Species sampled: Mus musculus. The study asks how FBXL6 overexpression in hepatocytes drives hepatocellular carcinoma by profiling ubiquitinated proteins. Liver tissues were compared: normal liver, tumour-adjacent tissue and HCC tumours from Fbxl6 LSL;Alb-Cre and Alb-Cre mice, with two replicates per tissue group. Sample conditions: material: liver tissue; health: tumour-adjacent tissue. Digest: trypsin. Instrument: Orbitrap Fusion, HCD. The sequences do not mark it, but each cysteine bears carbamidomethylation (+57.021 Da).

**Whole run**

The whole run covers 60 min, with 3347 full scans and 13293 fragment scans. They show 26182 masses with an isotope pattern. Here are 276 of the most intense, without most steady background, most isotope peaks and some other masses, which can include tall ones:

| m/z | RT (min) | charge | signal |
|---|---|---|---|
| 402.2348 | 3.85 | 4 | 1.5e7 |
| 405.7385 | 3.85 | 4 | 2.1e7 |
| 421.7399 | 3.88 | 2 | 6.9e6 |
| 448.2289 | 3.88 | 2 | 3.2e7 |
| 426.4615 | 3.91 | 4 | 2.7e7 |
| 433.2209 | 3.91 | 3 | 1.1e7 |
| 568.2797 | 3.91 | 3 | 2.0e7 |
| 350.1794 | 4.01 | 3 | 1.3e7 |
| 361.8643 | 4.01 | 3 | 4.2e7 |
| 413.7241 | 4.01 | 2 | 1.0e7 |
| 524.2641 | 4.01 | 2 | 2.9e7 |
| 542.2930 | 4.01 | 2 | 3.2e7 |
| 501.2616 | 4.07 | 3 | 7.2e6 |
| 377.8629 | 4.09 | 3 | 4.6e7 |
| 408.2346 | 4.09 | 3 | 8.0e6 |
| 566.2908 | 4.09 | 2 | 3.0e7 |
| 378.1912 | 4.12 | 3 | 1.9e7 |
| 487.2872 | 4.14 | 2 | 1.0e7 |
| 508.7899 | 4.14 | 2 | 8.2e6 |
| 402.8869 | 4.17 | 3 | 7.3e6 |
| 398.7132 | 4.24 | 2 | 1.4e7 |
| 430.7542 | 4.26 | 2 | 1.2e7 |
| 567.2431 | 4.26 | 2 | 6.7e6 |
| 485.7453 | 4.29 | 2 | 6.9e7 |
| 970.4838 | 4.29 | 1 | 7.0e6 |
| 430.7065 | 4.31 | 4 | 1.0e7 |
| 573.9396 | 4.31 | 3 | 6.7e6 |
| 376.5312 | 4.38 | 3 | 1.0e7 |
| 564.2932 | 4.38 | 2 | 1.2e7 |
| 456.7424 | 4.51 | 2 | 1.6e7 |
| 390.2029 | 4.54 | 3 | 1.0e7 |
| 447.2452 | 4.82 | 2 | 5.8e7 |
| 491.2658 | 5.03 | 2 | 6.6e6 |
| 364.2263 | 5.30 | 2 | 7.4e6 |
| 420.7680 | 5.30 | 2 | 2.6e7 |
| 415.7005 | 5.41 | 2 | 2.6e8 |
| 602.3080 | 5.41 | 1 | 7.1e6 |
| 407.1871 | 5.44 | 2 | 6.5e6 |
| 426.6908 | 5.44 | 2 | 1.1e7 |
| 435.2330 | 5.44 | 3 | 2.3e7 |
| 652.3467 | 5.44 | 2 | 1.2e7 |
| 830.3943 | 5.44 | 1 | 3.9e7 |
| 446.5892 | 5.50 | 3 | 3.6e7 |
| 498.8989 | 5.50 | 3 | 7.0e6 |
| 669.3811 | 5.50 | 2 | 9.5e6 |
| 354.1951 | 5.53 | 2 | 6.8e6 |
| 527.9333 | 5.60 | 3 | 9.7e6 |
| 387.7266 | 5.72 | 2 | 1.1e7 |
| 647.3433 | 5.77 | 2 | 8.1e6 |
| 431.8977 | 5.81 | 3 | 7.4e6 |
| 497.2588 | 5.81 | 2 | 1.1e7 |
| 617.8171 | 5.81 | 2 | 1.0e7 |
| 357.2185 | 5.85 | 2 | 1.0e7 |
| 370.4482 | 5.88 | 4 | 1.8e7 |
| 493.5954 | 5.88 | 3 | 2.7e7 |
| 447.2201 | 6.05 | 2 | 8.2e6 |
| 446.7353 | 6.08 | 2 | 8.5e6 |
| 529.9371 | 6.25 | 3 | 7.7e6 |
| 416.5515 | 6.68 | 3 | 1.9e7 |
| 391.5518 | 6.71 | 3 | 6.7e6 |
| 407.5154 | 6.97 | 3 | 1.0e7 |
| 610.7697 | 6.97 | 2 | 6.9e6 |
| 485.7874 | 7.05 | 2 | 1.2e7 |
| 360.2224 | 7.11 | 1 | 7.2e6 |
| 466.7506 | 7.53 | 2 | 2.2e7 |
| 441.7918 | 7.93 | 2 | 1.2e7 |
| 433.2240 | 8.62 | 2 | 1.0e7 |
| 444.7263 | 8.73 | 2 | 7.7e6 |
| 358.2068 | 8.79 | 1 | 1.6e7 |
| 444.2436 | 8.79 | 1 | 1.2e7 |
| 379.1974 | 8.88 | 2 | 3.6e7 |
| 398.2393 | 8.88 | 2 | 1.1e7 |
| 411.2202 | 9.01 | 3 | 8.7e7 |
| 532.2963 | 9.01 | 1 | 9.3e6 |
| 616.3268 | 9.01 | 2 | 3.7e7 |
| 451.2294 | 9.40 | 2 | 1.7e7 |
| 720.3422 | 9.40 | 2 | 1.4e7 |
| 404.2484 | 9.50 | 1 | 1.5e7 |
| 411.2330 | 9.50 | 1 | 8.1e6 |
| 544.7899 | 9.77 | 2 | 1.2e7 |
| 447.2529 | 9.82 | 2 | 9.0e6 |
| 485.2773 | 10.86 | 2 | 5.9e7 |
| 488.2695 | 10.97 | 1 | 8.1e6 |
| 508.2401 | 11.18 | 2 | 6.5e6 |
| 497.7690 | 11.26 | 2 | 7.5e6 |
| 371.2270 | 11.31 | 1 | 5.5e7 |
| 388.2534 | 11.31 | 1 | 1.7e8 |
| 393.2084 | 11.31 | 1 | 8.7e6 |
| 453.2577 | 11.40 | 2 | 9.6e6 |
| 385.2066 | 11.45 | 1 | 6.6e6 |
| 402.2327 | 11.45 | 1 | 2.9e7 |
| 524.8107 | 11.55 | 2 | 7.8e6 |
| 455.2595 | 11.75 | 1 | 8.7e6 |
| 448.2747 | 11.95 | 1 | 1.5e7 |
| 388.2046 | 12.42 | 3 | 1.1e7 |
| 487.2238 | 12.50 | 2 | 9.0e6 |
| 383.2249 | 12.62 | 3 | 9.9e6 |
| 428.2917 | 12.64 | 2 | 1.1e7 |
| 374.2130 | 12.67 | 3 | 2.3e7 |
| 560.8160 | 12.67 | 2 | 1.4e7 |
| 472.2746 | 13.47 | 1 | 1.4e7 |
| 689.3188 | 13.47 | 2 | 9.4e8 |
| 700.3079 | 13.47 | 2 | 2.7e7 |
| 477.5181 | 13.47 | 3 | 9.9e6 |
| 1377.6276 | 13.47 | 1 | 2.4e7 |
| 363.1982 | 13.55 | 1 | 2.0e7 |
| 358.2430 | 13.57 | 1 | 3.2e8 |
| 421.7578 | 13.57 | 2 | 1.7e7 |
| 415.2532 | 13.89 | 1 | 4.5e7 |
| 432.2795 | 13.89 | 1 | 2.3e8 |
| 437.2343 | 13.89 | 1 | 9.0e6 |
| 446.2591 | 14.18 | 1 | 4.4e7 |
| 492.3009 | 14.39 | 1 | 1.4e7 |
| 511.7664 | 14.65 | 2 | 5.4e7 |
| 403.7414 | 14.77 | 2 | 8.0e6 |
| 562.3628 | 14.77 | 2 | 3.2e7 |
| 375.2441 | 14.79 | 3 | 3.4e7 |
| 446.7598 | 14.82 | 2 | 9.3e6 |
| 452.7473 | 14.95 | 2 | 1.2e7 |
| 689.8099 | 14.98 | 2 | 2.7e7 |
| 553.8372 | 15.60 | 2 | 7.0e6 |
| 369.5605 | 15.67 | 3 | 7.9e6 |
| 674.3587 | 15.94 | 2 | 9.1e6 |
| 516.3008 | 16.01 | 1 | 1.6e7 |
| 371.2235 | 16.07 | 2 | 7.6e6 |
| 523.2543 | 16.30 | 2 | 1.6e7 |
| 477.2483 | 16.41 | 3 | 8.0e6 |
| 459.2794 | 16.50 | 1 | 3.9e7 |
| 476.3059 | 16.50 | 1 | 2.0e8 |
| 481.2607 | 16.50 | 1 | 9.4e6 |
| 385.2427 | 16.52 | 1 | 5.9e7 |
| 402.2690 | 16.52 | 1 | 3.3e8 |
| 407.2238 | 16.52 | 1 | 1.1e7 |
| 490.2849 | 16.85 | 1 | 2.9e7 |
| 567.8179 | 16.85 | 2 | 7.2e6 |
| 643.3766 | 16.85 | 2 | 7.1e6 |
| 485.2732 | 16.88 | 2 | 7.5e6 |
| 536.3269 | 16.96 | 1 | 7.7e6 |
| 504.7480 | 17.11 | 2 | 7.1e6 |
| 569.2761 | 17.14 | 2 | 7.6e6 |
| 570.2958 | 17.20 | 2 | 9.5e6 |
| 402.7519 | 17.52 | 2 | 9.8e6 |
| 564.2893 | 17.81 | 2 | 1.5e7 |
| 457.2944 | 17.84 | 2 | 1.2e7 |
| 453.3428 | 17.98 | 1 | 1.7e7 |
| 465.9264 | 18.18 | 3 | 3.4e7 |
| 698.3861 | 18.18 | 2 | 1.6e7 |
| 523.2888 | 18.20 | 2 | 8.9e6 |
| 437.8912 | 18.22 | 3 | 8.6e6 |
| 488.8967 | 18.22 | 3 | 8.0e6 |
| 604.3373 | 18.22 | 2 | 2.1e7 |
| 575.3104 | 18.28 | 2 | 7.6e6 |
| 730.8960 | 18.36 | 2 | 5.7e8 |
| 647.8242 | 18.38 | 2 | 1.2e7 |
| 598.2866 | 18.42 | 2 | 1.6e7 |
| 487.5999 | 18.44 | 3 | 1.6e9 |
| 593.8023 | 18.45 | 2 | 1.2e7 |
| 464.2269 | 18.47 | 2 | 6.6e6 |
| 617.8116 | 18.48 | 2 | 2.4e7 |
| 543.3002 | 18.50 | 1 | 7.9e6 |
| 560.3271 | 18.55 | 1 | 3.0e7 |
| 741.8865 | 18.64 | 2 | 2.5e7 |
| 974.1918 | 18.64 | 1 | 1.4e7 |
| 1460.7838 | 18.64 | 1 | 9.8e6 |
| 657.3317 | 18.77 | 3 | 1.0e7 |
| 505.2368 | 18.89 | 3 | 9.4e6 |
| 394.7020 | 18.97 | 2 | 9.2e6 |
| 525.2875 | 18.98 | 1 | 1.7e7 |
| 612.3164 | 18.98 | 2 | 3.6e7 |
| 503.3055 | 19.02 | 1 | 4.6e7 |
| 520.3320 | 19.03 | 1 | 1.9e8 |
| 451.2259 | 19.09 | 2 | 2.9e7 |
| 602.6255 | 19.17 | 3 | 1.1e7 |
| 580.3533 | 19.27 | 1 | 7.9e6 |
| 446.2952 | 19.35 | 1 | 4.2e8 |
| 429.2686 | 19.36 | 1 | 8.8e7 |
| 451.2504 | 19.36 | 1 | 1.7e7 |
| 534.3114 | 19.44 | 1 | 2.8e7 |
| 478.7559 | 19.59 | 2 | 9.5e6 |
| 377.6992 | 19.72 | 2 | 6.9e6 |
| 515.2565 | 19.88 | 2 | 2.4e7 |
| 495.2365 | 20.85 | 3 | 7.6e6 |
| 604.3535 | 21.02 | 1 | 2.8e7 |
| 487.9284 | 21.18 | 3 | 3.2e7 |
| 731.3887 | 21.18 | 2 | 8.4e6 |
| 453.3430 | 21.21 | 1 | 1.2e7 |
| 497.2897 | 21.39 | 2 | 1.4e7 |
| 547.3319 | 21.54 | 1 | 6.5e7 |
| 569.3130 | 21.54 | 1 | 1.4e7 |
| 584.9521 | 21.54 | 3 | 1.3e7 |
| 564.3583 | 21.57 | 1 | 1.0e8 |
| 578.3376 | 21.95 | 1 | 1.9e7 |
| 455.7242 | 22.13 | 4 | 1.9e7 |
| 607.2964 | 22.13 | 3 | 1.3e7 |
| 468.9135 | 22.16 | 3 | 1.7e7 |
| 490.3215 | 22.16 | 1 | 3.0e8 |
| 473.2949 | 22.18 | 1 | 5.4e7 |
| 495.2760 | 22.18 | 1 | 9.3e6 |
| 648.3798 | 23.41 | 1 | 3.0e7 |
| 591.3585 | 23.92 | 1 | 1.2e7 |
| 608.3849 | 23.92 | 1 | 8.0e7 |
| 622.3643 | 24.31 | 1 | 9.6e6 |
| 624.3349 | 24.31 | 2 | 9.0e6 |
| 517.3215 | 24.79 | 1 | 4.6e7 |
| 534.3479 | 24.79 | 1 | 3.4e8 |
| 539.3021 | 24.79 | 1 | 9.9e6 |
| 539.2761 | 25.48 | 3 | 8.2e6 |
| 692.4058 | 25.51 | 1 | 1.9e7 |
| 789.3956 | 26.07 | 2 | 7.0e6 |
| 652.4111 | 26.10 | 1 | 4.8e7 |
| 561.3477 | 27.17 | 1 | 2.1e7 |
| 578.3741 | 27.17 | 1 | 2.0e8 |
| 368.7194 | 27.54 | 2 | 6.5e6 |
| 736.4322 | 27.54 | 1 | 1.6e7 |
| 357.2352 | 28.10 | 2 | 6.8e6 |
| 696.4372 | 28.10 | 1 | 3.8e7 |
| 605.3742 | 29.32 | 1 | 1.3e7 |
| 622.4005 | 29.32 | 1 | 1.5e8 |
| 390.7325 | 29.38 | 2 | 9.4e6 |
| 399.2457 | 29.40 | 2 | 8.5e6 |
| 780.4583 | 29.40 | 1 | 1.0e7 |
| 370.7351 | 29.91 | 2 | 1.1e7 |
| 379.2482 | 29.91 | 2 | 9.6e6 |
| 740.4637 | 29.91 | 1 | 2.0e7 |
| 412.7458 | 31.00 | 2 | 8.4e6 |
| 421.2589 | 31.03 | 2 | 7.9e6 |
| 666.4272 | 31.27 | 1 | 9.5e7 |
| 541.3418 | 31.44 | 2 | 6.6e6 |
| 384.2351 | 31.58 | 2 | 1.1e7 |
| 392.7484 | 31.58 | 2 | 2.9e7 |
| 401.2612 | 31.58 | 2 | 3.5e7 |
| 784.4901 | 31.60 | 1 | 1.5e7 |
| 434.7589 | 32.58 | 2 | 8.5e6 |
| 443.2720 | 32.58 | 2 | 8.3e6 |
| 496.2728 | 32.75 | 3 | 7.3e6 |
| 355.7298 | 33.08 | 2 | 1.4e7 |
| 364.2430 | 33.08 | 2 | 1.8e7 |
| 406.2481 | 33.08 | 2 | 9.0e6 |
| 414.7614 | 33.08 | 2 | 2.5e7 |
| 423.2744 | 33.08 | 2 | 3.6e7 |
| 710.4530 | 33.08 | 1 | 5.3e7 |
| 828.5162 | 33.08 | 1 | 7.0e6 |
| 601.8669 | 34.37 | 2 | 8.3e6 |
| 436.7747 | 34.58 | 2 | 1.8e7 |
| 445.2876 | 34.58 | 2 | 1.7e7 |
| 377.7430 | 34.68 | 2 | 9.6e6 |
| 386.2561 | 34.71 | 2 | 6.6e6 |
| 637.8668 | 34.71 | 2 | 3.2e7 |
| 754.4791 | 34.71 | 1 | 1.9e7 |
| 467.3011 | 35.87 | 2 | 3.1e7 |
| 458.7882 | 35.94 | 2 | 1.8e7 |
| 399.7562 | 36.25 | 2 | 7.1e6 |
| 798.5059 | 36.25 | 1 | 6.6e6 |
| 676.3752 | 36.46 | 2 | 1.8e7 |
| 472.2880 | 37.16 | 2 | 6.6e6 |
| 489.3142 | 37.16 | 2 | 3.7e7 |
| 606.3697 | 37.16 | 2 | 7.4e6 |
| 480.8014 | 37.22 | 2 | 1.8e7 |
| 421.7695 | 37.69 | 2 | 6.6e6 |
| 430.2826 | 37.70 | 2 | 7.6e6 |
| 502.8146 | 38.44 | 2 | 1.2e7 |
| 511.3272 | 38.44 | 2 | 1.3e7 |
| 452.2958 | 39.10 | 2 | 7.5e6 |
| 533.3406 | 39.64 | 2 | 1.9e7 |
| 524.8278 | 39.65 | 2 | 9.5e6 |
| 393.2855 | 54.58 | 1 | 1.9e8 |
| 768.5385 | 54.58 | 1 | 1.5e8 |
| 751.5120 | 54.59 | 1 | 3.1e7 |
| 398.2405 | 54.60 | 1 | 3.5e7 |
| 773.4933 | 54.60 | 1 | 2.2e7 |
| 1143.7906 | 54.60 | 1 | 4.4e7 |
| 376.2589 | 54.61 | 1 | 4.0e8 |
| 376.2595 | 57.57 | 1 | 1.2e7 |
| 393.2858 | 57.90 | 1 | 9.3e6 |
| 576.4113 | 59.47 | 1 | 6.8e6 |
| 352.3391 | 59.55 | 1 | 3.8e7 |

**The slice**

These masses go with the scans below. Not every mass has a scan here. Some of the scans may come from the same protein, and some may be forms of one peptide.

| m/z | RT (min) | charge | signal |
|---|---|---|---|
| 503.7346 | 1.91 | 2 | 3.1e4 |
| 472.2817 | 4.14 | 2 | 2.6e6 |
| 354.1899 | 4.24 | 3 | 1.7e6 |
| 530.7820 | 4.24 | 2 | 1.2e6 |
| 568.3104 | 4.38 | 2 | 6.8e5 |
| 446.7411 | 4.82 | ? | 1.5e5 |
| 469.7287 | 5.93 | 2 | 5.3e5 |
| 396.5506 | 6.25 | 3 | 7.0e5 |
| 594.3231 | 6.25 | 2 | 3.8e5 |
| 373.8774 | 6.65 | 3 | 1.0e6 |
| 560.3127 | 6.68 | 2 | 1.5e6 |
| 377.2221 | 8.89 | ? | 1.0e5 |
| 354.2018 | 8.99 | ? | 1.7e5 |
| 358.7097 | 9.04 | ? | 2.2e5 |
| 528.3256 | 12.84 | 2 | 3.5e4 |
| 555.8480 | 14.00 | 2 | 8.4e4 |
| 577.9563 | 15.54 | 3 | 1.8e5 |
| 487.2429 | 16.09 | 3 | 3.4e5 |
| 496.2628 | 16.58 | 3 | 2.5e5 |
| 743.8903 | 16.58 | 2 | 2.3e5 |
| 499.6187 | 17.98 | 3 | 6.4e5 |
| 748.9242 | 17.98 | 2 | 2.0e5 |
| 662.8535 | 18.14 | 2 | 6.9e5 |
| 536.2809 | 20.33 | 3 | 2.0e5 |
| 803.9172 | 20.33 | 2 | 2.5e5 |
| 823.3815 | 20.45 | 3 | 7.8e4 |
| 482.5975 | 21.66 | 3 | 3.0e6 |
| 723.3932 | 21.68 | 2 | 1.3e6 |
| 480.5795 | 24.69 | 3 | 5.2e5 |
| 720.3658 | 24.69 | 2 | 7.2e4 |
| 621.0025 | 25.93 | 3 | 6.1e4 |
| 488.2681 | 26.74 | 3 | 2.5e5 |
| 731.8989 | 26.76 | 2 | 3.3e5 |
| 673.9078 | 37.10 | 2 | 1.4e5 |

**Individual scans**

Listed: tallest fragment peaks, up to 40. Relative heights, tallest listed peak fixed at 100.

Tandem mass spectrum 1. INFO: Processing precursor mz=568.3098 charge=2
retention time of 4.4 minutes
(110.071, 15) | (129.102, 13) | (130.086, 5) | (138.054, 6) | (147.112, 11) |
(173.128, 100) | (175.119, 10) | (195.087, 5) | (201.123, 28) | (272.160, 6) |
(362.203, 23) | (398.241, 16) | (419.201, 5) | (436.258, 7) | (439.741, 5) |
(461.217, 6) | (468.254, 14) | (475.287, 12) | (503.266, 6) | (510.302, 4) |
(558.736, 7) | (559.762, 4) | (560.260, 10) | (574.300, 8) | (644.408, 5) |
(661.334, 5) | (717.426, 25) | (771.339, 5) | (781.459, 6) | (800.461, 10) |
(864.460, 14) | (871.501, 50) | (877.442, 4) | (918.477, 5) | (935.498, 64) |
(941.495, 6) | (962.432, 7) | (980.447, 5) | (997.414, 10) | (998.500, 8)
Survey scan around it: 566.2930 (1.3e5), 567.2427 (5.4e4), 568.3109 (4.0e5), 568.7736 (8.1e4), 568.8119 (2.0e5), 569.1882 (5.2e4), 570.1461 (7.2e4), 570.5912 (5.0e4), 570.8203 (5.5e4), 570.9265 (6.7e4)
Best match: TVAM[+15.9949]K[+114.0429]ISQK (high, 99%)
Protein: Aldehyde dehydrogenase 1A1 (Aldh1a1, P24549)
Fragment assignments:
- 147.112: y1
- 362.203: y3
- 475.287: y4
- 717.426: y5
- 864.460: y6
- 935.498: y7
- 468.254: y7²⁺
- 201.123: b2
- 272.160: b3
- 661.334: b5
- 129.102: y1-H2O
- 130.086: y1-NH3
- 800.461: y6-CH4SO
- 871.501: y7-CH4SO
- 918.477: y7-NH3
- 173.128: a2
- 461.217: internal AM[+15.9949]K[+114.0429]
- 503.266: internal M[+15.9949]K[+114.0429]I
- 574.300: internal AM[+15.9949]K[+114.0429]I

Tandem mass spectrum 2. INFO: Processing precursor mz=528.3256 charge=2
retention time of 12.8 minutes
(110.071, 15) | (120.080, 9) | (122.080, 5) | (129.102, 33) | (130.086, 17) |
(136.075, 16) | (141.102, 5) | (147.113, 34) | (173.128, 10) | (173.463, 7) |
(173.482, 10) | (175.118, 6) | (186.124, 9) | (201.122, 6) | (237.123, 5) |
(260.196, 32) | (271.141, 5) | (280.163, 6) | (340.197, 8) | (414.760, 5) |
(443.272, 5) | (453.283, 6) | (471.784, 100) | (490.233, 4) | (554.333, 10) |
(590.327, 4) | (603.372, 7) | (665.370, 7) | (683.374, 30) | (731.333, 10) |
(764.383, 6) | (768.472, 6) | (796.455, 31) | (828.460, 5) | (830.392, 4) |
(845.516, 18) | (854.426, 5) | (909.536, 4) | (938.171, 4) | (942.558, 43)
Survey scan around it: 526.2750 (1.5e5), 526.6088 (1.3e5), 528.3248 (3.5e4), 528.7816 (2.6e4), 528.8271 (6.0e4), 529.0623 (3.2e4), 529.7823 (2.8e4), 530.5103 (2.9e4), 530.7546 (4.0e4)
Best match: IPK[+114.0429]TIEIK (high, 99%)
Protein: Septin-9 (Septin9, Q80UG5)
Fragment assignments:
- 147.113: y1
- 260.196: y2
- 603.372: y5
- 845.516: y6
- 942.558: y7
- 471.784: y7²⁺
- 453.283: b3
- 554.333: b4
- 796.455: b6
- 909.536: b7
- 129.102: y1-H2O
- 130.086: y1-NH3
- 340.197: internal PK[+114.0429]
- 683.374: internal PK[+114.0429]TIE

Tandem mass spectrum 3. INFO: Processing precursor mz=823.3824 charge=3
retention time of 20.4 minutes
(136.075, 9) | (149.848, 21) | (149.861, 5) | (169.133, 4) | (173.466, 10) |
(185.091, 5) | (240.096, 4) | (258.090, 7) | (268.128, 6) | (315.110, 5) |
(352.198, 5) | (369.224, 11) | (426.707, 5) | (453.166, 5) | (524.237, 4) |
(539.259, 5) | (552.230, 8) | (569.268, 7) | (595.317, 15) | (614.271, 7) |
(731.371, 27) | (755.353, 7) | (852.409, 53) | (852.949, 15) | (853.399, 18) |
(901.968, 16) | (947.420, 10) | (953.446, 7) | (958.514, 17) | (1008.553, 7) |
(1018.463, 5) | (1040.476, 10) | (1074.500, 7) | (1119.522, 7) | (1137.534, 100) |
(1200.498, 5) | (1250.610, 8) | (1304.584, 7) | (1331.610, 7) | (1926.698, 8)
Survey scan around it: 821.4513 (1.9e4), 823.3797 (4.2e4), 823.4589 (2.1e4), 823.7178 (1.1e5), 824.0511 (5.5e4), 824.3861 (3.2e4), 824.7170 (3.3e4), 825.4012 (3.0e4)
Best match: EQGK[+114.0429]GPCPSYLPSTPCPEPPR (fairly high, 90%)
Protein: Cyclic AMP-responsive element-binding protein 3-like protein 3 (Creb3l3, Q91XE9)
Fragment assignments:
- 369.224: y3
- 595.317: y5
- 755.353: y6
- 852.409: y7
- 426.707: y7²⁺
- 953.446: y8
- 1040.476: y9
- 1137.534: y10
- 569.268: y10²⁺
- 1250.610: y11
- 1331.610: b11
- 352.198: y3-NH3
- 1119.522: y10-H2O
- 947.420: y17-H2O²⁺
- 240.096: b2-H2O
- 539.259: b4-H2O
- 1200.498: b10-H2O
- 185.091: internal PS
- 258.090: internal PC
- 315.110: internal GPC
- 136.075: Imm-Y

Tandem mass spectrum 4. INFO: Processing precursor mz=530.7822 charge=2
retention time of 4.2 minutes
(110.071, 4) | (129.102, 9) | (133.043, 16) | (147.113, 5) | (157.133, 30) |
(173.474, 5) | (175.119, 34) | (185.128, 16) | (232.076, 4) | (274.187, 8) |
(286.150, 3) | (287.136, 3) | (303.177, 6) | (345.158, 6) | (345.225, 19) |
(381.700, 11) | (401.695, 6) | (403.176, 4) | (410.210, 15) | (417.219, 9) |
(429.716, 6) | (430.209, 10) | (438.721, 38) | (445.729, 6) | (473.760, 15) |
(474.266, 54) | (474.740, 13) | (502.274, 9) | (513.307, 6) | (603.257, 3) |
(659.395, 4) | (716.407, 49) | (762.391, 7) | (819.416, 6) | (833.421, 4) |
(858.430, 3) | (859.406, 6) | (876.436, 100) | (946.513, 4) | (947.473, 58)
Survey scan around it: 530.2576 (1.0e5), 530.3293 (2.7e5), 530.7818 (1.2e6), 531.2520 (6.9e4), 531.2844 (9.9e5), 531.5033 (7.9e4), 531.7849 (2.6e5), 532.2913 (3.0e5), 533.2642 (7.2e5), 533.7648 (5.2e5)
Best match: LACK[+114.0429]EAVR (high, 99%)
Protein: T-complex protein 1 subunit alpha (Tcp1, P11983)
Fragment assignments:
- 175.119: y1
- 274.187: y2
- 345.225: y3
- 474.266: y4
- 716.407: y5
- 876.436: y6
- 438.721: y6²⁺
- 947.473: y7
- 185.128: b2
- 345.158: b3
- 858.430: y6-H2O
- 859.406: y6-NH3
- 429.716: y6-H2O²⁺
- 430.209: y6-NH3²⁺
- 157.133: a2
- 232.076: internal AC
- 403.176: internal CK[+114.0429]
- 603.257: internal ACK[+114.0429]E
- 133.043: Imm-C(cam)

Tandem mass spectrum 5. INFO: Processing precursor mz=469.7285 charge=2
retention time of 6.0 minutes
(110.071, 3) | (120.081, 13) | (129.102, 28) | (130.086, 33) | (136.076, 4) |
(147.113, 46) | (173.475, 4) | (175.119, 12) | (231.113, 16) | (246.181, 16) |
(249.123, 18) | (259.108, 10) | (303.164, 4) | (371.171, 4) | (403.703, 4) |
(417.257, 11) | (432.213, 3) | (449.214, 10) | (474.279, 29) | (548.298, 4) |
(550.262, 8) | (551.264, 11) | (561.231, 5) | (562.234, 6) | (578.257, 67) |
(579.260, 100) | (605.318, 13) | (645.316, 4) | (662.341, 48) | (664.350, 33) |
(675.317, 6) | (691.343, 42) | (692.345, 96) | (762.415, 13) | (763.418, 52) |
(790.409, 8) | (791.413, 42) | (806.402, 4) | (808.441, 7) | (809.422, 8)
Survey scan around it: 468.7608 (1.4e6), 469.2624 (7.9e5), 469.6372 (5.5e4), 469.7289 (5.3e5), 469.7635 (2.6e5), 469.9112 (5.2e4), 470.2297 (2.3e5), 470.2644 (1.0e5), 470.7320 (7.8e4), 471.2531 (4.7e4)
Best match: EFGMGK[+114.0429]R (high, 99%)
Protein: Cytochrome P450 2B9 (Cyp2b9, P12790)
Fragment assignments:
- 175.119: y1
- 417.257: y2
- 474.279: y3
- 605.318: y4
- 303.164: y4²⁺
- 662.341: y5
- 645.316: y5-NH3
- 259.108: b2-H2O
- 249.123: a2
- 120.081: Imm-F
Likely also present: RYEEIVK [z=2] - y1 147.113, y2 246.181, b3 449.214, b4 578.257, b5 691.343, b6 790.409

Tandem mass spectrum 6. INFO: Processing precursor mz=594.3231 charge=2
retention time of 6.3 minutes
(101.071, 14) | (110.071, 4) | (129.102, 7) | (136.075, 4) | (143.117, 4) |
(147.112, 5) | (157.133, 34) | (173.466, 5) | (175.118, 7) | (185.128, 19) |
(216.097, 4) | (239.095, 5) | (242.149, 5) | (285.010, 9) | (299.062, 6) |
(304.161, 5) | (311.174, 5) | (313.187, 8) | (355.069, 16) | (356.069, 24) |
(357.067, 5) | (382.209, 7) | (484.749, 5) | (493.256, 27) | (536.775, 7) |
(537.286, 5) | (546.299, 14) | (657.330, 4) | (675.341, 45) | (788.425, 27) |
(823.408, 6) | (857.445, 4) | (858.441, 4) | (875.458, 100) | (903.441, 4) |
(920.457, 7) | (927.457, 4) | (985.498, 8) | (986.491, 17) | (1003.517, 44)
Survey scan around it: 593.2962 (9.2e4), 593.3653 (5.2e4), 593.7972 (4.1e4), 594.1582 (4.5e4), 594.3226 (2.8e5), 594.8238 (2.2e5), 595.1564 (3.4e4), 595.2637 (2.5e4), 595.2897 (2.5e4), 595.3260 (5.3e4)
Best match: ALQSIEK[+114.0429]ER (high, 99%)
Protein: Transmembrane protein 205 (Tmem205, Q91XE8)
Fragment assignments:
- 175.118: y1
- 304.161: y2
- 546.299: y3
- 675.341: y4
- 788.425: y5
- 875.458: y6
- 1003.517: y7
- 185.128: b2
- 313.187: b3
- 657.330: y4-H2O
- 857.445: y6-H2O
- 985.498: y7-H2O
- 986.491: y7-NH3
- 493.256: y7-H2O²⁺
- 382.209: b4-H2O
- 157.133: a2
- 216.097: internal QS
- 242.149: internal LQ
- 101.071: Imm-Q

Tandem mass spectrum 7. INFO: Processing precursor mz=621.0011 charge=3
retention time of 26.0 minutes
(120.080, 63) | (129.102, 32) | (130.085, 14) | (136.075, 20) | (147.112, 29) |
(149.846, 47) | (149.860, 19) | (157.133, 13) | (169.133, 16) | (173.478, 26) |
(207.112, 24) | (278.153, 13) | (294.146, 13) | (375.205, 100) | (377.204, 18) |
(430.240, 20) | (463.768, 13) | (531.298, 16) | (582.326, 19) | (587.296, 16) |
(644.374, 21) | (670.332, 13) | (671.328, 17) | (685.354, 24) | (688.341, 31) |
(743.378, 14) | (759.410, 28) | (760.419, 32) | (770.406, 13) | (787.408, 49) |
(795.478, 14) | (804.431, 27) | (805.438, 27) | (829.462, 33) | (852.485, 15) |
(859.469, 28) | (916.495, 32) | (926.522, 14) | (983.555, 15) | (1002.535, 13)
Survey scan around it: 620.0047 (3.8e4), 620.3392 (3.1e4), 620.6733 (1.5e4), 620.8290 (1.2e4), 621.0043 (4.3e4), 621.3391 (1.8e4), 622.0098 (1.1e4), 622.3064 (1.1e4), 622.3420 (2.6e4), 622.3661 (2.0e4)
Best match: IAK[+114.0429]EEIFGPVQQIM[+15.9949]K (fairly high, 90%)
Protein: Aldehyde dehydrogenase 1A1 (Aldh1a1, P24549) (or a close relative)
Fragment assignments:
- 147.112: y1
- 294.146: y2
- 859.469: y7
- 430.240: y7²⁺
- 916.495: y8
- 685.354: b5
- 1002.535: b8
- 129.102: y1-H2O
- 130.085: y1-NH3
- 795.478: y7-CH4SO
- 157.133: a2
- 120.080: Imm-F

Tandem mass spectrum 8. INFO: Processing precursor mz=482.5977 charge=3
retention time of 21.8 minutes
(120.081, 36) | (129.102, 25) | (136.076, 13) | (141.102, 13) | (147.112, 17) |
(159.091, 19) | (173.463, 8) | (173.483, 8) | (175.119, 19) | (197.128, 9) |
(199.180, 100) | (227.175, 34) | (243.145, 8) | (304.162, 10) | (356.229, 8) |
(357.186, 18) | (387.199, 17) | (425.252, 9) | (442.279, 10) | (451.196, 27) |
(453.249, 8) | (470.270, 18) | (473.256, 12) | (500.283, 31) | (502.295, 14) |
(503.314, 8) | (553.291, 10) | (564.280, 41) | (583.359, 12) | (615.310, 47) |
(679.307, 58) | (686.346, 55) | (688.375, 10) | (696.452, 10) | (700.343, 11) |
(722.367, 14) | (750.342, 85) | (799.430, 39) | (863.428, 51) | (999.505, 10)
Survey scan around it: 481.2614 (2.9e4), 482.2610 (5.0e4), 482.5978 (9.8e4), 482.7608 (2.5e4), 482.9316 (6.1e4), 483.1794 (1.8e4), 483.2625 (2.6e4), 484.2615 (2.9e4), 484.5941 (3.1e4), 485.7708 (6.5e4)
Best match: LLNK[+114.0429]LADLM[+15.9949]ER (high, 99%)
Protein: Aldehyde dehydrogenase 1A1 (Aldh1a1, P24549) (or a close relative)
Fragment assignments:
- 175.119: y1
- 304.162: y2
- 451.196: y3
- 564.280: y4
- 679.307: y5
- 750.342: y6
- 863.428: y7
- 553.291: y8²⁺
- 227.175: b2
- 583.359: b4
- 387.199: y3-CH4SO
- 500.283: y4-CH4SO
- 615.310: y5-CH4SO
- 686.346: y6-CH4SO
- 799.430: y7-CH4SO
- 199.180: a2
- 356.229: internal K[+114.0429]L
- 357.186: internal NK[+114.0429]
- 470.270: internal LNK[+114.0429]

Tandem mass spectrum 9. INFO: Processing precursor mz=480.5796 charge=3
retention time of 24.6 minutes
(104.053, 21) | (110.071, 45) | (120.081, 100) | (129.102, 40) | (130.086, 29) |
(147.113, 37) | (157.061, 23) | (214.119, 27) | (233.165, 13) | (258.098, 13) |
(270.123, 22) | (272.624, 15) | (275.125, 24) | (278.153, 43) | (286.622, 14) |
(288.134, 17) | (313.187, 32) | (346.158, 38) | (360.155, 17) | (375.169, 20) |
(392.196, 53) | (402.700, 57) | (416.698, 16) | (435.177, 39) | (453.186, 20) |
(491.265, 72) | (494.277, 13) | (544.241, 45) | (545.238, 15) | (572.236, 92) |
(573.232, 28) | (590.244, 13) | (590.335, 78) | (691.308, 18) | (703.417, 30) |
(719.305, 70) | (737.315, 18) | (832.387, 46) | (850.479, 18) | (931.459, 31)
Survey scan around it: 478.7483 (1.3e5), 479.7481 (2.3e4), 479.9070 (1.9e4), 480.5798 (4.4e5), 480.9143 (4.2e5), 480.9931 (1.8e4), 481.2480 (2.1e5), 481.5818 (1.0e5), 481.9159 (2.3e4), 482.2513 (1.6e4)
Best match: EWHHFLVVNMK (high, 99%)
Protein: Phosphatidylethanolamine-binding protein 1 (Pebp1, P70296) (or a close relative)
Fragment assignments:
- 147.113: y1
- 278.153: y2
- 392.196: y3
- 491.265: y4
- 590.335: y5
- 703.417: y6
- 850.479: y7
- 494.277: y8²⁺
- 453.186: b3
- 590.244: b4
- 737.315: b5
- 129.102: y1-H2O
- 130.086: y1-NH3
- 375.169: y3-NH3
- 435.177: b3-H2O
- 572.236: b4-H2O
- 286.622: b4-H2O²⁺
- 719.305: b5-H2O
- 360.155: b5-H2O²⁺
- 832.387: b6-H2O
- 416.698: b6-H2O²⁺
- 931.459: b7-H2O
- 288.134: a2
- 214.119: internal VN
- 275.125: internal HH
- 313.187: internal VVN
- 104.053: Imm-M
- 110.071: Imm-H
- 120.081: Imm-F

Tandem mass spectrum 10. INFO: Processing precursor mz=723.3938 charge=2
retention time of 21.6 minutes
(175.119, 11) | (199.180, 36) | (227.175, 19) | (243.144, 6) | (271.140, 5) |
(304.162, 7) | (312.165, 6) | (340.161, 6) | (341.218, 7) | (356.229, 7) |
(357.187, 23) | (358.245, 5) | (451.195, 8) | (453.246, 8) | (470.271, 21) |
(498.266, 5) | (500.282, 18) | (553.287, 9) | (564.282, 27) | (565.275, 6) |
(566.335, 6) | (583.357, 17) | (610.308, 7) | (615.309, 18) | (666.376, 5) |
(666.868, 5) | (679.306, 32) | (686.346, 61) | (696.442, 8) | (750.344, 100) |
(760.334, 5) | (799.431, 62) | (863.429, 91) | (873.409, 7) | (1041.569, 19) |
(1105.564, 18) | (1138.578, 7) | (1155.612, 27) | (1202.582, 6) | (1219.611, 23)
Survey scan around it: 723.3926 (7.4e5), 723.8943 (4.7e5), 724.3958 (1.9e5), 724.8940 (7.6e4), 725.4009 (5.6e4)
Same neutral mass as scan 8, at another charge and at about the same time. Recurring here: scan 8's y1, y2, y3, y4, y5, y6, y7 and y8²⁺.
Best match: LLNK[+114.0429]LADLM[+15.9949]ER (high, 99%)
Protein: Aldehyde dehydrogenase 1A1 (Aldh1a1, P24549) (or a close relative)
Fragment assignments:
- 175.119: y1
- 304.162: y2
- 451.195: y3
- 564.282: y4
- 679.306: y5
- 340.161: y5²⁺
- 750.344: y6
- 863.429: y7
- 1105.564: y8
- 553.287: y8²⁺
- 1219.611: y9
- 610.308: y9²⁺
- 227.175: b2
- 341.218: b3
- 583.357: b4
- 696.442: b5
- 500.282: y4-CH4SO
- 615.309: y5-CH4SO
- 686.346: y6-CH4SO
- 799.431: y7-CH4SO
- 1041.569: y8-CH4SO
- 1155.612: y9-CH4SO
- 1202.582: y9-NH3
- 566.335: b4-NH3
- 199.180: a2
- 356.229: internal K[+114.0429]L
- 357.187: internal NK[+114.0429]
- 470.271: internal LNK[+114.0429]

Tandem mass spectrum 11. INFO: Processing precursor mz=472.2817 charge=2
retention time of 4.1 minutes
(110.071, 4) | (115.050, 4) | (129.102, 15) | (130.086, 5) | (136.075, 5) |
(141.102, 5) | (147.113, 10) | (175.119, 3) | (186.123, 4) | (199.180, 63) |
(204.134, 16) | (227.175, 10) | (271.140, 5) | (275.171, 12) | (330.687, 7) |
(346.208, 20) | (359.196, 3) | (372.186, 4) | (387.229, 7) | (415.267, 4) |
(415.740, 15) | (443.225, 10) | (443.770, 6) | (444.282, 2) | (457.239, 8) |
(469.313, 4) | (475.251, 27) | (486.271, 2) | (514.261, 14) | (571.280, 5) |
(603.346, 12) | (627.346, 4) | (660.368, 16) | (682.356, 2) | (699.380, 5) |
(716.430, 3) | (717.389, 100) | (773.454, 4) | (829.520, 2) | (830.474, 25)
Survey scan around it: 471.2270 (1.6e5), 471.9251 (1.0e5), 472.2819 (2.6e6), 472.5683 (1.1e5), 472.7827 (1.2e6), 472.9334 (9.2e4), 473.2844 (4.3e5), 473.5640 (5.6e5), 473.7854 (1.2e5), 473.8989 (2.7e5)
Best match: LIK[+114.0429]EAAGK (high, 99%)
Protein: Aldehyde dehydrogenase 1A1 (Aldh1a1, P24549) (or a close relative)
Fragment assignments:
- 147.113: y1
- 204.134: y2
- 275.171: y3
- 346.208: y4
- 475.251: y5
- 717.389: y6
- 359.196: y6²⁺
- 830.474: y7
- 415.740: y7²⁺
- 227.175: b2
- 469.313: b3
- 129.102: y1-H2O
- 130.086: y1-NH3
- 186.123: y2-H2O
- 457.239: y5-H2O
- 699.380: y6-H2O
- 199.180: a2
- 372.186: internal K[+114.0429]E
- 443.225: internal K[+114.0429]EA
- 514.261: internal K[+114.0429]EAA

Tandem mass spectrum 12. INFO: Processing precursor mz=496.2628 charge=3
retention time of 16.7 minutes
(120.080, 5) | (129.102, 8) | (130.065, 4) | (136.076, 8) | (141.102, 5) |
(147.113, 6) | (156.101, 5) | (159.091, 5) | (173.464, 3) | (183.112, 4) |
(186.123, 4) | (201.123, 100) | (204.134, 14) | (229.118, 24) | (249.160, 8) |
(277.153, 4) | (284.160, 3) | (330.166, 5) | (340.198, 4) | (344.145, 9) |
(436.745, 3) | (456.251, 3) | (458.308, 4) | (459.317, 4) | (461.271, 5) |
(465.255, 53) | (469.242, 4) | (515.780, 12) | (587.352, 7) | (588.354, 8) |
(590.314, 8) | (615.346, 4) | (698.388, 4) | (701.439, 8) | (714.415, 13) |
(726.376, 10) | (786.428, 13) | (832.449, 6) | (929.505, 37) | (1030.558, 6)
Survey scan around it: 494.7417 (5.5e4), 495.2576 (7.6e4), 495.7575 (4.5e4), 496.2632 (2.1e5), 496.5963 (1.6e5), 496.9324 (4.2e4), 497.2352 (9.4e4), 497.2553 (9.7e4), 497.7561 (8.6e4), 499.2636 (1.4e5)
Best match: DIDLTPK[+114.0429]ESGIGK (high, 99%)
Protein: Cytochrome P450 2B9 (Cyp2b9, P12790) (or a close relative)
Fragment assignments:
- 147.113: y1
- 204.134: y2
- 461.271: y5
- 590.314: y6
- 832.449: y7
- 929.505: y8
- 465.255: y8²⁺
- 1030.558: y9
- 515.780: y9²⁺
- 229.118: b2
- 344.145: b3
- 129.102: y1-H2O
- 186.123: y2-H2O
- 456.251: y8-H2O²⁺
- 201.123: a2
- 330.166: internal DLT
- 340.198: internal PK[+114.0429]
- 469.242: internal PK[+114.0429]E
- 726.376: internal PK[+114.0429]ESGI

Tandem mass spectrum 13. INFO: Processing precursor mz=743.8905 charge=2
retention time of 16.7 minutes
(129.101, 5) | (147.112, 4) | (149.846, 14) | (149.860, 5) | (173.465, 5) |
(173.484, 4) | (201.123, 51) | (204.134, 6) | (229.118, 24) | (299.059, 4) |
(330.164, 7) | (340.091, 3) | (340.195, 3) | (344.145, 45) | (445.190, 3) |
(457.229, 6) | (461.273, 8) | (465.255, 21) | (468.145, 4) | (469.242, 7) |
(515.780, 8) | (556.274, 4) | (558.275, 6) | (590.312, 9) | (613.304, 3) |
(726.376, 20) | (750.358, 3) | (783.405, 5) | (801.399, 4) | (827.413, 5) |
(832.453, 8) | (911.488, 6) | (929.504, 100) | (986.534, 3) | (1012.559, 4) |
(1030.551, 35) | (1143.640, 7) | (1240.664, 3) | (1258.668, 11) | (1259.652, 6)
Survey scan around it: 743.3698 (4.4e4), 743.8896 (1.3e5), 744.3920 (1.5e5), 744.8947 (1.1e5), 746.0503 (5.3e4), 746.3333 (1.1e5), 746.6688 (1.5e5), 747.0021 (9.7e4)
The same neutral mass as scan 12, in a different charge state and at about the same time. Shared peaks include that scan's y2, y5, y6, y7, y8, y8²⁺, y9 and y9²⁺.
Best match: DIDLTPK[+114.0429]ESGIGK (high, 99%)
Protein: Cytochrome P450 2B9 (Cyp2b9, P12790) (or a close relative)
Fragment assignments:
- 147.112: y1
- 204.134: y2
- 461.273: y5
- 590.312: y6
- 832.453: y7
- 929.504: y8
- 465.255: y8²⁺
- 1030.551: y9
- 515.780: y9²⁺
- 1143.640: y10
- 1258.668: y11
- 229.118: b2
- 344.145: b3
- 457.229: b4
- 558.275: b5
- 129.101: y1-H2O
- 911.488: y8-H2O
- 1240.664: y11-H2O
- 201.123: a2
- 330.164: internal DLT
- 340.195: internal PK[+114.0429]
- 469.242: internal PK[+114.0429]E
- 556.274: internal PK[+114.0429]ES
- 726.376: internal PK[+114.0429]ESGI

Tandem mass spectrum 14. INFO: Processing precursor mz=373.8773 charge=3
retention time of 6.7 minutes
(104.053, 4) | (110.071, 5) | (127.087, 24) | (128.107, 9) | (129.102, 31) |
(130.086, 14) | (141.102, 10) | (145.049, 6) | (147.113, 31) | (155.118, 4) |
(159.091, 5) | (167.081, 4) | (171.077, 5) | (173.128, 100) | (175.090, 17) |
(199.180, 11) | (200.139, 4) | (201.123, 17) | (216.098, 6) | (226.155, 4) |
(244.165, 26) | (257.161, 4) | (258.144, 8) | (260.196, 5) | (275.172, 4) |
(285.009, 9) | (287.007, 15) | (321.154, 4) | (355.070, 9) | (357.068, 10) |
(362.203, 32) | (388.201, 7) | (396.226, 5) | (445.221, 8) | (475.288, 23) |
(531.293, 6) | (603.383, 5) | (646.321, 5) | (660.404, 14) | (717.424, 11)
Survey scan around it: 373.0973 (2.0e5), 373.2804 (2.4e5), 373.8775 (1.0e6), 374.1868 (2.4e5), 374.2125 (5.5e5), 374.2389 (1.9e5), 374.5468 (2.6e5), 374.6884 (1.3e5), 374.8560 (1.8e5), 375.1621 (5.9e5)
Compared with scan 1, this peptide measures about 15.99 Da lighter. Shared peaks include scan 1's b2, y1, y3, y4 and y5.
Best match: TVAMK[+114.0429]ISQK (high, 99%)
Protein: Aldehyde dehydrogenase 1A1 (Aldh1a1, P24549)
Fragment assignments:
- 147.113: y1
- 275.172: y2
- 362.203: y3
- 475.288: y4
- 717.424: y5
- 201.123: b2
- 129.102: y1-H2O
- 130.086: y1-NH3
- 257.161: y2-H2O
- 258.144: y2-NH3
- 173.128: a2
- 244.165: a3
- 216.098: internal SQ
- 445.221: internal AMK[+114.0429]
- 104.053: Imm-M

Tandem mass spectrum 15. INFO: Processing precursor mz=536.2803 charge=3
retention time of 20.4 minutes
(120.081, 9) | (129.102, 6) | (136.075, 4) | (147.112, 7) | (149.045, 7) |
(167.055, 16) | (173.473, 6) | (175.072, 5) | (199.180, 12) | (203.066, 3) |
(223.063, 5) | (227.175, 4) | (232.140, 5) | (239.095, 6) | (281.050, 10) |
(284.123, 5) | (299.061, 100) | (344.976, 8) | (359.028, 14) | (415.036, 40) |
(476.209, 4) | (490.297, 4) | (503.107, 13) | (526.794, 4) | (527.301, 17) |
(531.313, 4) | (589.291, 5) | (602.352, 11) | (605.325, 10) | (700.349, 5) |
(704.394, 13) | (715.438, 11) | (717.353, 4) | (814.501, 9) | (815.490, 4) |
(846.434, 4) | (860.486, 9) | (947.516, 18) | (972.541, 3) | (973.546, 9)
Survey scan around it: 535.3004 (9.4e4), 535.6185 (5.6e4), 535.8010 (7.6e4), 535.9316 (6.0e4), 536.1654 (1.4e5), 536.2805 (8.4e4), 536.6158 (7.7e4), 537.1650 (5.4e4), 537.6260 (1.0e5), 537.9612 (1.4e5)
Best match: DSVASTVSGVVDK[+114.0429]TK (high, 98%)
Protein: Perilipin-2 (Plin2, P43883)
Fragment assignments:
- 147.112: y1
- 490.297: y3
- 605.325: y4
- 704.394: y5
- 860.486: y7
- 947.516: y8
- 203.066: b2
- 129.102: y1-H2O
- 284.123: b3-H2O
- 175.072: a2

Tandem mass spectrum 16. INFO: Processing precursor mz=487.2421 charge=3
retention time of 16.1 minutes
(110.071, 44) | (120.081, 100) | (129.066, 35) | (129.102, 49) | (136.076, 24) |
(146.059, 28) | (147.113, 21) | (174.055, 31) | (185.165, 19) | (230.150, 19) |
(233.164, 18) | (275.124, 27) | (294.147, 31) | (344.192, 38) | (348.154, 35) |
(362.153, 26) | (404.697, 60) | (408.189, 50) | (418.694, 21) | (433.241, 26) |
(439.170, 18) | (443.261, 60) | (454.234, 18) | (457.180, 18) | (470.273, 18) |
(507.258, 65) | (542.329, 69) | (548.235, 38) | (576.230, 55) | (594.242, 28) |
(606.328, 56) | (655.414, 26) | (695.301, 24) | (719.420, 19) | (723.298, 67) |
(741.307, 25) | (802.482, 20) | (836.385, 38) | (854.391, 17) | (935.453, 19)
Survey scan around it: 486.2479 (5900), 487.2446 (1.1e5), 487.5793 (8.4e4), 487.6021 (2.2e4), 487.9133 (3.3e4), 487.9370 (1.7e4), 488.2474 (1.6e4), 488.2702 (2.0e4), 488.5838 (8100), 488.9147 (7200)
Best match: EW[+3.9949]HHFLVVNM[+15.9949]K (fairly high, 85%)
Protein: Phosphatidylethanolamine-binding protein 1 (Pebp1, P70296) (or a close relative)
Fragment assignments:
- 147.113: y1
- 294.147: y2
- 408.189: y3
- 507.258: y4
- 606.328: y5
- 719.420: y6
- 457.180: b3
- 594.242: b4
- 741.307: b5
- 854.391: b6
- 129.102: y1-H2O
- 230.150: y2-CH4SO
- 344.192: y3-CH4SO
- 443.261: y4-CH4SO
- 542.329: y5-CH4SO
- 655.414: y6-CH4SO
- 802.482: y7-CH4SO
- 439.170: b3-H2O
- 576.230: b4-H2O
- 723.298: b5-H2O
- 362.153: b5-H2O²⁺
- 836.385: b6-H2O
- 418.694: b6-H2O²⁺
- 935.453: b7-H2O
- 275.124: internal HH
- 110.071: Imm-H
- 120.081: Imm-F

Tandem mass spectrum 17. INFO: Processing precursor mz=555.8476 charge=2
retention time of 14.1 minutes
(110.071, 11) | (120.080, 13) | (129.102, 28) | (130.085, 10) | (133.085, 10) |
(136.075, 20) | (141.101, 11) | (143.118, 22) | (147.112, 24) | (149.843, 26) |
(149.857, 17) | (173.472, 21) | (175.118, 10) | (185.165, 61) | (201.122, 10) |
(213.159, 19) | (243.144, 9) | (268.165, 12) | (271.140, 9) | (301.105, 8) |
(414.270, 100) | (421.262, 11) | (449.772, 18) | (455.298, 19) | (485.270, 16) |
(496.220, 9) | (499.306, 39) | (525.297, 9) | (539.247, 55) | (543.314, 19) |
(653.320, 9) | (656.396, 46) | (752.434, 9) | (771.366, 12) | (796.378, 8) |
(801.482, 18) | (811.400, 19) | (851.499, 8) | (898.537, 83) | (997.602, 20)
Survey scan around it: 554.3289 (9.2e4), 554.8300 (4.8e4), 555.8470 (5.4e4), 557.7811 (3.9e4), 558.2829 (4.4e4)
Best match: LVK[+114.0429]LEPGLK (high, 99%)
Protein: Hydroxyacylglutathione hydrolase, mitochondrial (Hagh, Q99KB8)
Fragment assignments:
- 147.112: y1
- 414.270: y4
- 543.314: y5
- 656.396: y6
- 898.537: y7
- 449.772: y7²⁺
- 997.602: y8
- 499.306: y8²⁺
- 213.159: b2
- 455.298: b3
- 851.499: b7
- 129.102: y1-H2O
- 130.085: y1-NH3
- 185.165: a2
- 268.165: internal PGL
- 485.270: internal K[+114.0429]LE

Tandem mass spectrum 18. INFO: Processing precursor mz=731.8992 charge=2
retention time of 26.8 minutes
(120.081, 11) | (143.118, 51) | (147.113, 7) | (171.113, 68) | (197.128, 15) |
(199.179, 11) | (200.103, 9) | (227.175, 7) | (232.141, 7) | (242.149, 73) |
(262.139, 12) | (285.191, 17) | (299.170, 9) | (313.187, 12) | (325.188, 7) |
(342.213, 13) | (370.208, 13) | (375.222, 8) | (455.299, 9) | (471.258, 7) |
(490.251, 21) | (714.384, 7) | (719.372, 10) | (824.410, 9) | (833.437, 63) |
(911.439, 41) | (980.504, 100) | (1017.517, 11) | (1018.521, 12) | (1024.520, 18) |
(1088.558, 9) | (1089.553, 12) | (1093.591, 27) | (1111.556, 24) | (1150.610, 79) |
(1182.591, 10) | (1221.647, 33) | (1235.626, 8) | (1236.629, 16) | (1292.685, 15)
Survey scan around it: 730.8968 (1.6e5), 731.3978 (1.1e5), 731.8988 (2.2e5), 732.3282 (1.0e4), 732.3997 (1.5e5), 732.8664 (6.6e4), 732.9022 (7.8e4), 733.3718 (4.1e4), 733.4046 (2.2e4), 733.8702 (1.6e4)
Best match: GLAAGLFTK[+114.0429]DLDK (high, 99%)
Protein: Aldehyde dehydrogenase 1A1 (Aldh1a1, P24549)
Fragment assignments:
- 147.113: y1
- 262.139: y2
- 375.222: y3
- 490.251: y4
- 833.437: y6
- 980.504: y7
- 1093.591: y8
- 1150.610: y9
- 1221.647: y10
- 1292.685: y11
- 171.113: b2
- 242.149: b3
- 313.187: b4
- 370.208: b5
- 714.384: y5-H2O
- 143.118: a2
- 285.191: a4
- 342.213: a5
- 200.103: internal AAG
- 471.258: internal K[+114.0429]DL
- 120.081: Imm-F

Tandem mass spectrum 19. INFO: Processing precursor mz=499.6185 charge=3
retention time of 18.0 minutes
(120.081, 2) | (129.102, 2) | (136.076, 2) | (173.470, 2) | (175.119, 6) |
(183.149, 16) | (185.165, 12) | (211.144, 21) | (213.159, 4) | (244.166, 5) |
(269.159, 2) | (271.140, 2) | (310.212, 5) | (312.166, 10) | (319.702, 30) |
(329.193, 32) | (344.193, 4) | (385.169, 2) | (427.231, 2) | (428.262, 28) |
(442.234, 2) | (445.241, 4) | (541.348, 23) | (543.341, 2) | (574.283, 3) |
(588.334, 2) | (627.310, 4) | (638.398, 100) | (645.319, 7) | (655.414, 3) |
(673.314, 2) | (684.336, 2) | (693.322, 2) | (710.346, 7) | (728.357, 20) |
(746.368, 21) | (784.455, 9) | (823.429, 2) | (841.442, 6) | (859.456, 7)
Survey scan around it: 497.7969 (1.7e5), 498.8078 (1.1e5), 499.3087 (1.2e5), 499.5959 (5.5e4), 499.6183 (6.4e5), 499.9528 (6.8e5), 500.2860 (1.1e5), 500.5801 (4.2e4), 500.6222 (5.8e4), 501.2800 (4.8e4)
Best match: TK[+114.0429]TEATIPLVPGR (high, 99%)
Protein: NEDD4 family-interacting protein 1 (Ndfip1, Q8R0W6)
Fragment assignments:
- 175.119: y1
- 329.193: y3
- 428.262: y4
- 541.348: y5
- 638.398: y6
- 319.702: y6²⁺
- 344.193: b2
- 445.241: b3
- 574.283: b4
- 645.319: b5
- 746.368: b6
- 859.456: b7
- 312.166: y3-NH3
- 427.231: b3-H2O
- 627.310: b5-H2O
- 728.357: b6-H2O
- 841.442: b7-H2O
- 183.149: internal IP-CO
- 185.165: internal LV-CO
- 211.144: internal IP
- 213.159: internal LV
- 310.212: internal PLV

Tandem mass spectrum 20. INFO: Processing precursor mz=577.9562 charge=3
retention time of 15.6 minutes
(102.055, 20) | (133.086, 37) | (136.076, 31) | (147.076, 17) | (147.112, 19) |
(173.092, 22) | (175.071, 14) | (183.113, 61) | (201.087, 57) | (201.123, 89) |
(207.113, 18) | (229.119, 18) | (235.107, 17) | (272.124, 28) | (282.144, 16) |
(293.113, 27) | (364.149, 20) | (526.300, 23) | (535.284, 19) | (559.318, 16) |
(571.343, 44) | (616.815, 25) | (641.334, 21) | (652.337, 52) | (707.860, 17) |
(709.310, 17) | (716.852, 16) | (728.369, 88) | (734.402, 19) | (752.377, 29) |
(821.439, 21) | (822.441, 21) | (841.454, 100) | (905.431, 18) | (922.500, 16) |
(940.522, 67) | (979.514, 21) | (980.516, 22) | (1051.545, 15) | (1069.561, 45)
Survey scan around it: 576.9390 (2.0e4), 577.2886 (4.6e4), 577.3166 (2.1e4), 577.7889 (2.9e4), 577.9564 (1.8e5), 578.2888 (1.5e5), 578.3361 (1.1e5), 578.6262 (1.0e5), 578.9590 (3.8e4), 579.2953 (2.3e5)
Best match: EVAEAYEVLSDK[+114.0429]HK (fairly high, 95%)
Protein: DnaJ homolog subfamily B member 2 (Dnajb2, Q9QYI5)
Fragment assignments:
- 147.112: y1
- 526.300: y3
- 641.334: y4
- 728.369: y5
- 841.454: y6
- 940.522: y7
- 1069.561: y8
- 535.284: y8²⁺
- 616.815: y9²⁺
- 652.337: y10²⁺
- 716.852: y11²⁺
- 752.377: y12²⁺
- 229.119: b2
- 922.500: y7-H2O
- 1051.545: y8-H2O
- 707.860: y11-H2O²⁺
- 282.144: b3-H2O
- 102.055: a1
- 201.123: a2
- 173.092: internal AE-CO
- 201.087: internal AE
- 207.113: internal AY-CO
- 235.107: internal AY
- 272.124: internal AEA
- 293.113: internal YE
- 364.149: internal EAY
- 136.076: Imm-Y

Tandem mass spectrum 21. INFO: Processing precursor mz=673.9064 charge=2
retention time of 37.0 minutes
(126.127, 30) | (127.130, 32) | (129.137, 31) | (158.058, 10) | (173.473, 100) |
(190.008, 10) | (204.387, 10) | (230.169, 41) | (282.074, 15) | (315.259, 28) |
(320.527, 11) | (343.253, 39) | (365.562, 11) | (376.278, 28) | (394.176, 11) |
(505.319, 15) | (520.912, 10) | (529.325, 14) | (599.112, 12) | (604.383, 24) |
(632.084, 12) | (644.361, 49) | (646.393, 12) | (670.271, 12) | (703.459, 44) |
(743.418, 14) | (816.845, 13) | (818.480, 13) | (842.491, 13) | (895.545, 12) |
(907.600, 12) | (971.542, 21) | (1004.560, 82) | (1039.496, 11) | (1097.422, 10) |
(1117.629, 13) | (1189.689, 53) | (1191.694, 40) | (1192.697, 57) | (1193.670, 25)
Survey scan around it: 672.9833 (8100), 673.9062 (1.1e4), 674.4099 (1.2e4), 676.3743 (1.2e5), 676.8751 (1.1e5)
Best match: unidentified

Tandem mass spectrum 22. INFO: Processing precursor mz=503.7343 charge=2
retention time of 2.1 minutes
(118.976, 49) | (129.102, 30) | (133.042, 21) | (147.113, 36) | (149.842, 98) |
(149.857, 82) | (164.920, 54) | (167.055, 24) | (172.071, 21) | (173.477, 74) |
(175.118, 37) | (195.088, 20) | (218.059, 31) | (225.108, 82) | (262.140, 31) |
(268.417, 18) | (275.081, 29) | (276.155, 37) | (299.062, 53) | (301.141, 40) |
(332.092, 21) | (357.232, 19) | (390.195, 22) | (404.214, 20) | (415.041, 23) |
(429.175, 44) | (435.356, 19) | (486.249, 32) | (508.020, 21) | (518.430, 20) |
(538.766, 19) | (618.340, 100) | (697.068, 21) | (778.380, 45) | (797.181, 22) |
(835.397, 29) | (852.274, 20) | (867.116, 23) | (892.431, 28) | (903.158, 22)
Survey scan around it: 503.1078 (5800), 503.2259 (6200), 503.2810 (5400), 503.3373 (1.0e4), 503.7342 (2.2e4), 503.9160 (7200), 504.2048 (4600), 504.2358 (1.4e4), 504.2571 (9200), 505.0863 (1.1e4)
Best match: GGGGCLTQEK (high, 99%)
Protein: Ribose-5-phosphate isomerase (Rpia, P47968)
Fragment assignments:
- 147.113: y1
- 276.155: y2
- 404.214: y3
- 618.340: y5
- 778.380: y6
- 835.397: y7
- 892.431: y8
- 172.071: b3
- 129.102: y1-H2O
- 275.081: internal GGC
- 133.042: Imm-C(cam)

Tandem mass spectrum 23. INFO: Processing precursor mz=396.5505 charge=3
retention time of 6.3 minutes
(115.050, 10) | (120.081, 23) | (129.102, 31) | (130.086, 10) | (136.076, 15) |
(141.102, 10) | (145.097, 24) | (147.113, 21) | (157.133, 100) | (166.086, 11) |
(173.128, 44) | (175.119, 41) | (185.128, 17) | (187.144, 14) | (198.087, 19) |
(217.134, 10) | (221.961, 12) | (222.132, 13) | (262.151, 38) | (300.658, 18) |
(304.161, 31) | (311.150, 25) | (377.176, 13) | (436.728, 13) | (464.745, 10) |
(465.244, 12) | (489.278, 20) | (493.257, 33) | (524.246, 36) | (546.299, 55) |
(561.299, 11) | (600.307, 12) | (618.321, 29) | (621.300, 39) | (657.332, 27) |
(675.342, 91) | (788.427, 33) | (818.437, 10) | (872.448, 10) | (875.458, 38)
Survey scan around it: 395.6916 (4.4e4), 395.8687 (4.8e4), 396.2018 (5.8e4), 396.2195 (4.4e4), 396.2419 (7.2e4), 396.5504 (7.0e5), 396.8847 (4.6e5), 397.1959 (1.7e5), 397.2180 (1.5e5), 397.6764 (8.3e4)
The same neutral mass as scan 6, at another charge and at about the same time. Recurring here: scan 6's b2, y1, y2, y3, y4, y5 and y6.
Best match: ALQSIEK[+114.0429]ER (high, 99%)
Protein: Transmembrane protein 205 (Tmem205, Q91XE8)
Fragment assignments:
- 175.119: y1
- 304.161: y2
- 546.299: y3
- 675.342: y4
- 788.427: y5
- 875.458: y6
- 185.128: b2
- 657.332: y4-H2O
- 493.257: y7-H2O²⁺
- 157.133: a2

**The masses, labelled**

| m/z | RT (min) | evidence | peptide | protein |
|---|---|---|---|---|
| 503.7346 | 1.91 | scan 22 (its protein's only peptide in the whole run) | GGGGCLTQEK | Rpia (rests on one peptide) |
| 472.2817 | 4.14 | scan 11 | LIK[+114.0429]EAAGK | Aldh1a1 (or a close relative) |
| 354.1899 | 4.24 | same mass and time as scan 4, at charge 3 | LACK[+114.0429]EAVR | Tcp1 |
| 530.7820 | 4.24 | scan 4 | LACK[+114.0429]EAVR | Tcp1 |
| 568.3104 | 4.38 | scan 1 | TVAM[+15.9949]K[+114.0429]ISQK | Aldh1a1 |
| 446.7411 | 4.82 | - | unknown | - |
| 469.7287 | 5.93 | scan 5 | EFGMGK[+114.0429]R | Cyp2b9 |
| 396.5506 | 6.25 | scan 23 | ALQSIEK[+114.0429]ER | Tmem205 |
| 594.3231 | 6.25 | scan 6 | ALQSIEK[+114.0429]ER | Tmem205 |
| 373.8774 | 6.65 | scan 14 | TVAMK[+114.0429]ISQK | Aldh1a1 |
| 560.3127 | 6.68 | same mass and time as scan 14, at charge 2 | TVAMK[+114.0429]ISQK | Aldh1a1 |
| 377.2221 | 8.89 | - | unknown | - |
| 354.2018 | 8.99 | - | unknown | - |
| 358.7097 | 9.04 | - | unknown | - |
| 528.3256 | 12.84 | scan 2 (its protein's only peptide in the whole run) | IPK[+114.0429]TIEIK | Septin9 (rests on one peptide) |
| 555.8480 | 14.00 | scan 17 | LVK[+114.0429]LEPGLK | Hagh |
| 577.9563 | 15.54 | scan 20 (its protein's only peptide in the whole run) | EVAEAYEVLSDK[+114.0429]HK | Dnajb2 (rests on one peptide) |
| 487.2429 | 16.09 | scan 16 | EW[+3.9949]HHFLVVNM[+15.9949]K | Pebp1 (or a close relative) |
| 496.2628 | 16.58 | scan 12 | DIDLTPK[+114.0429]ESGIGK | Cyp2b9 (or a close relative) |
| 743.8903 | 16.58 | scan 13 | DIDLTPK[+114.0429]ESGIGK | Cyp2b9 (or a close relative) |
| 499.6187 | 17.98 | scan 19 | TK[+114.0429]TEATIPLVPGR | Ndfip1 |
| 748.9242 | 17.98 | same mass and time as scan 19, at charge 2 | TK[+114.0429]TEATIPLVPGR | Ndfip1 |
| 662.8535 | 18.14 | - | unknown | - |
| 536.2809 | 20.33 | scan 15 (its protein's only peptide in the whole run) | DSVASTVSGVVDK[+114.0429]TK | Plin2 (rests on one peptide) |
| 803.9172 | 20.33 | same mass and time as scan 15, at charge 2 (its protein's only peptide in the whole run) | DSVASTVSGVVDK[+114.0429]TK | Plin2 (rests on one peptide) |
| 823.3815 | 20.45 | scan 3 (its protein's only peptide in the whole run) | EQGK[+114.0429]GPCPSYLPSTPCPEPPR | Creb3l3 (rests on one peptide) |
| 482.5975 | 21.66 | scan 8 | LLNK[+114.0429]LADLM[+15.9949]ER | Aldh1a1 (or a close relative) |
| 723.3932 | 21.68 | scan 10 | LLNK[+114.0429]LADLM[+15.9949]ER | Aldh1a1 (or a close relative) |
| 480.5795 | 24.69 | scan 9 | EWHHFLVVNMK | Pebp1 (or a close relative) |
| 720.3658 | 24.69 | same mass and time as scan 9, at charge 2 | EWHHFLVVNMK | Pebp1 (or a close relative) |
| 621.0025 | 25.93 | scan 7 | IAK[+114.0429]EEIFGPVQQIM[+15.9949]K | Aldh1a1 (or a close relative) |
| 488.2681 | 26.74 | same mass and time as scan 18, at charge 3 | GLAAGLFTK[+114.0429]DLDK | Aldh1a1 |
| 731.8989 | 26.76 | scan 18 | GLAAGLFTK[+114.0429]DLDK | Aldh1a1 |
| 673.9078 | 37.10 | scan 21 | unknown | - |

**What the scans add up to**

- Scans 1, 7, 8, 10, 11, 14 and 18: 5 peptides of Aldehyde dehydrogenase 1A1 (Aldh1a1, P24549). These scans cover residues 88-98, 253-260, 396-410, 427-439 and 491-499 of its 501 residues. 3 of the peptides could also come from a close relative.
- Scans 5, 12 and 13: 2 peptides of Cytochrome P450 2B9 (Cyp2b9, P12790). These scans cover residues 134-140 and 467-479 of its 491 residues. 1 of the peptides could also come from a close relative.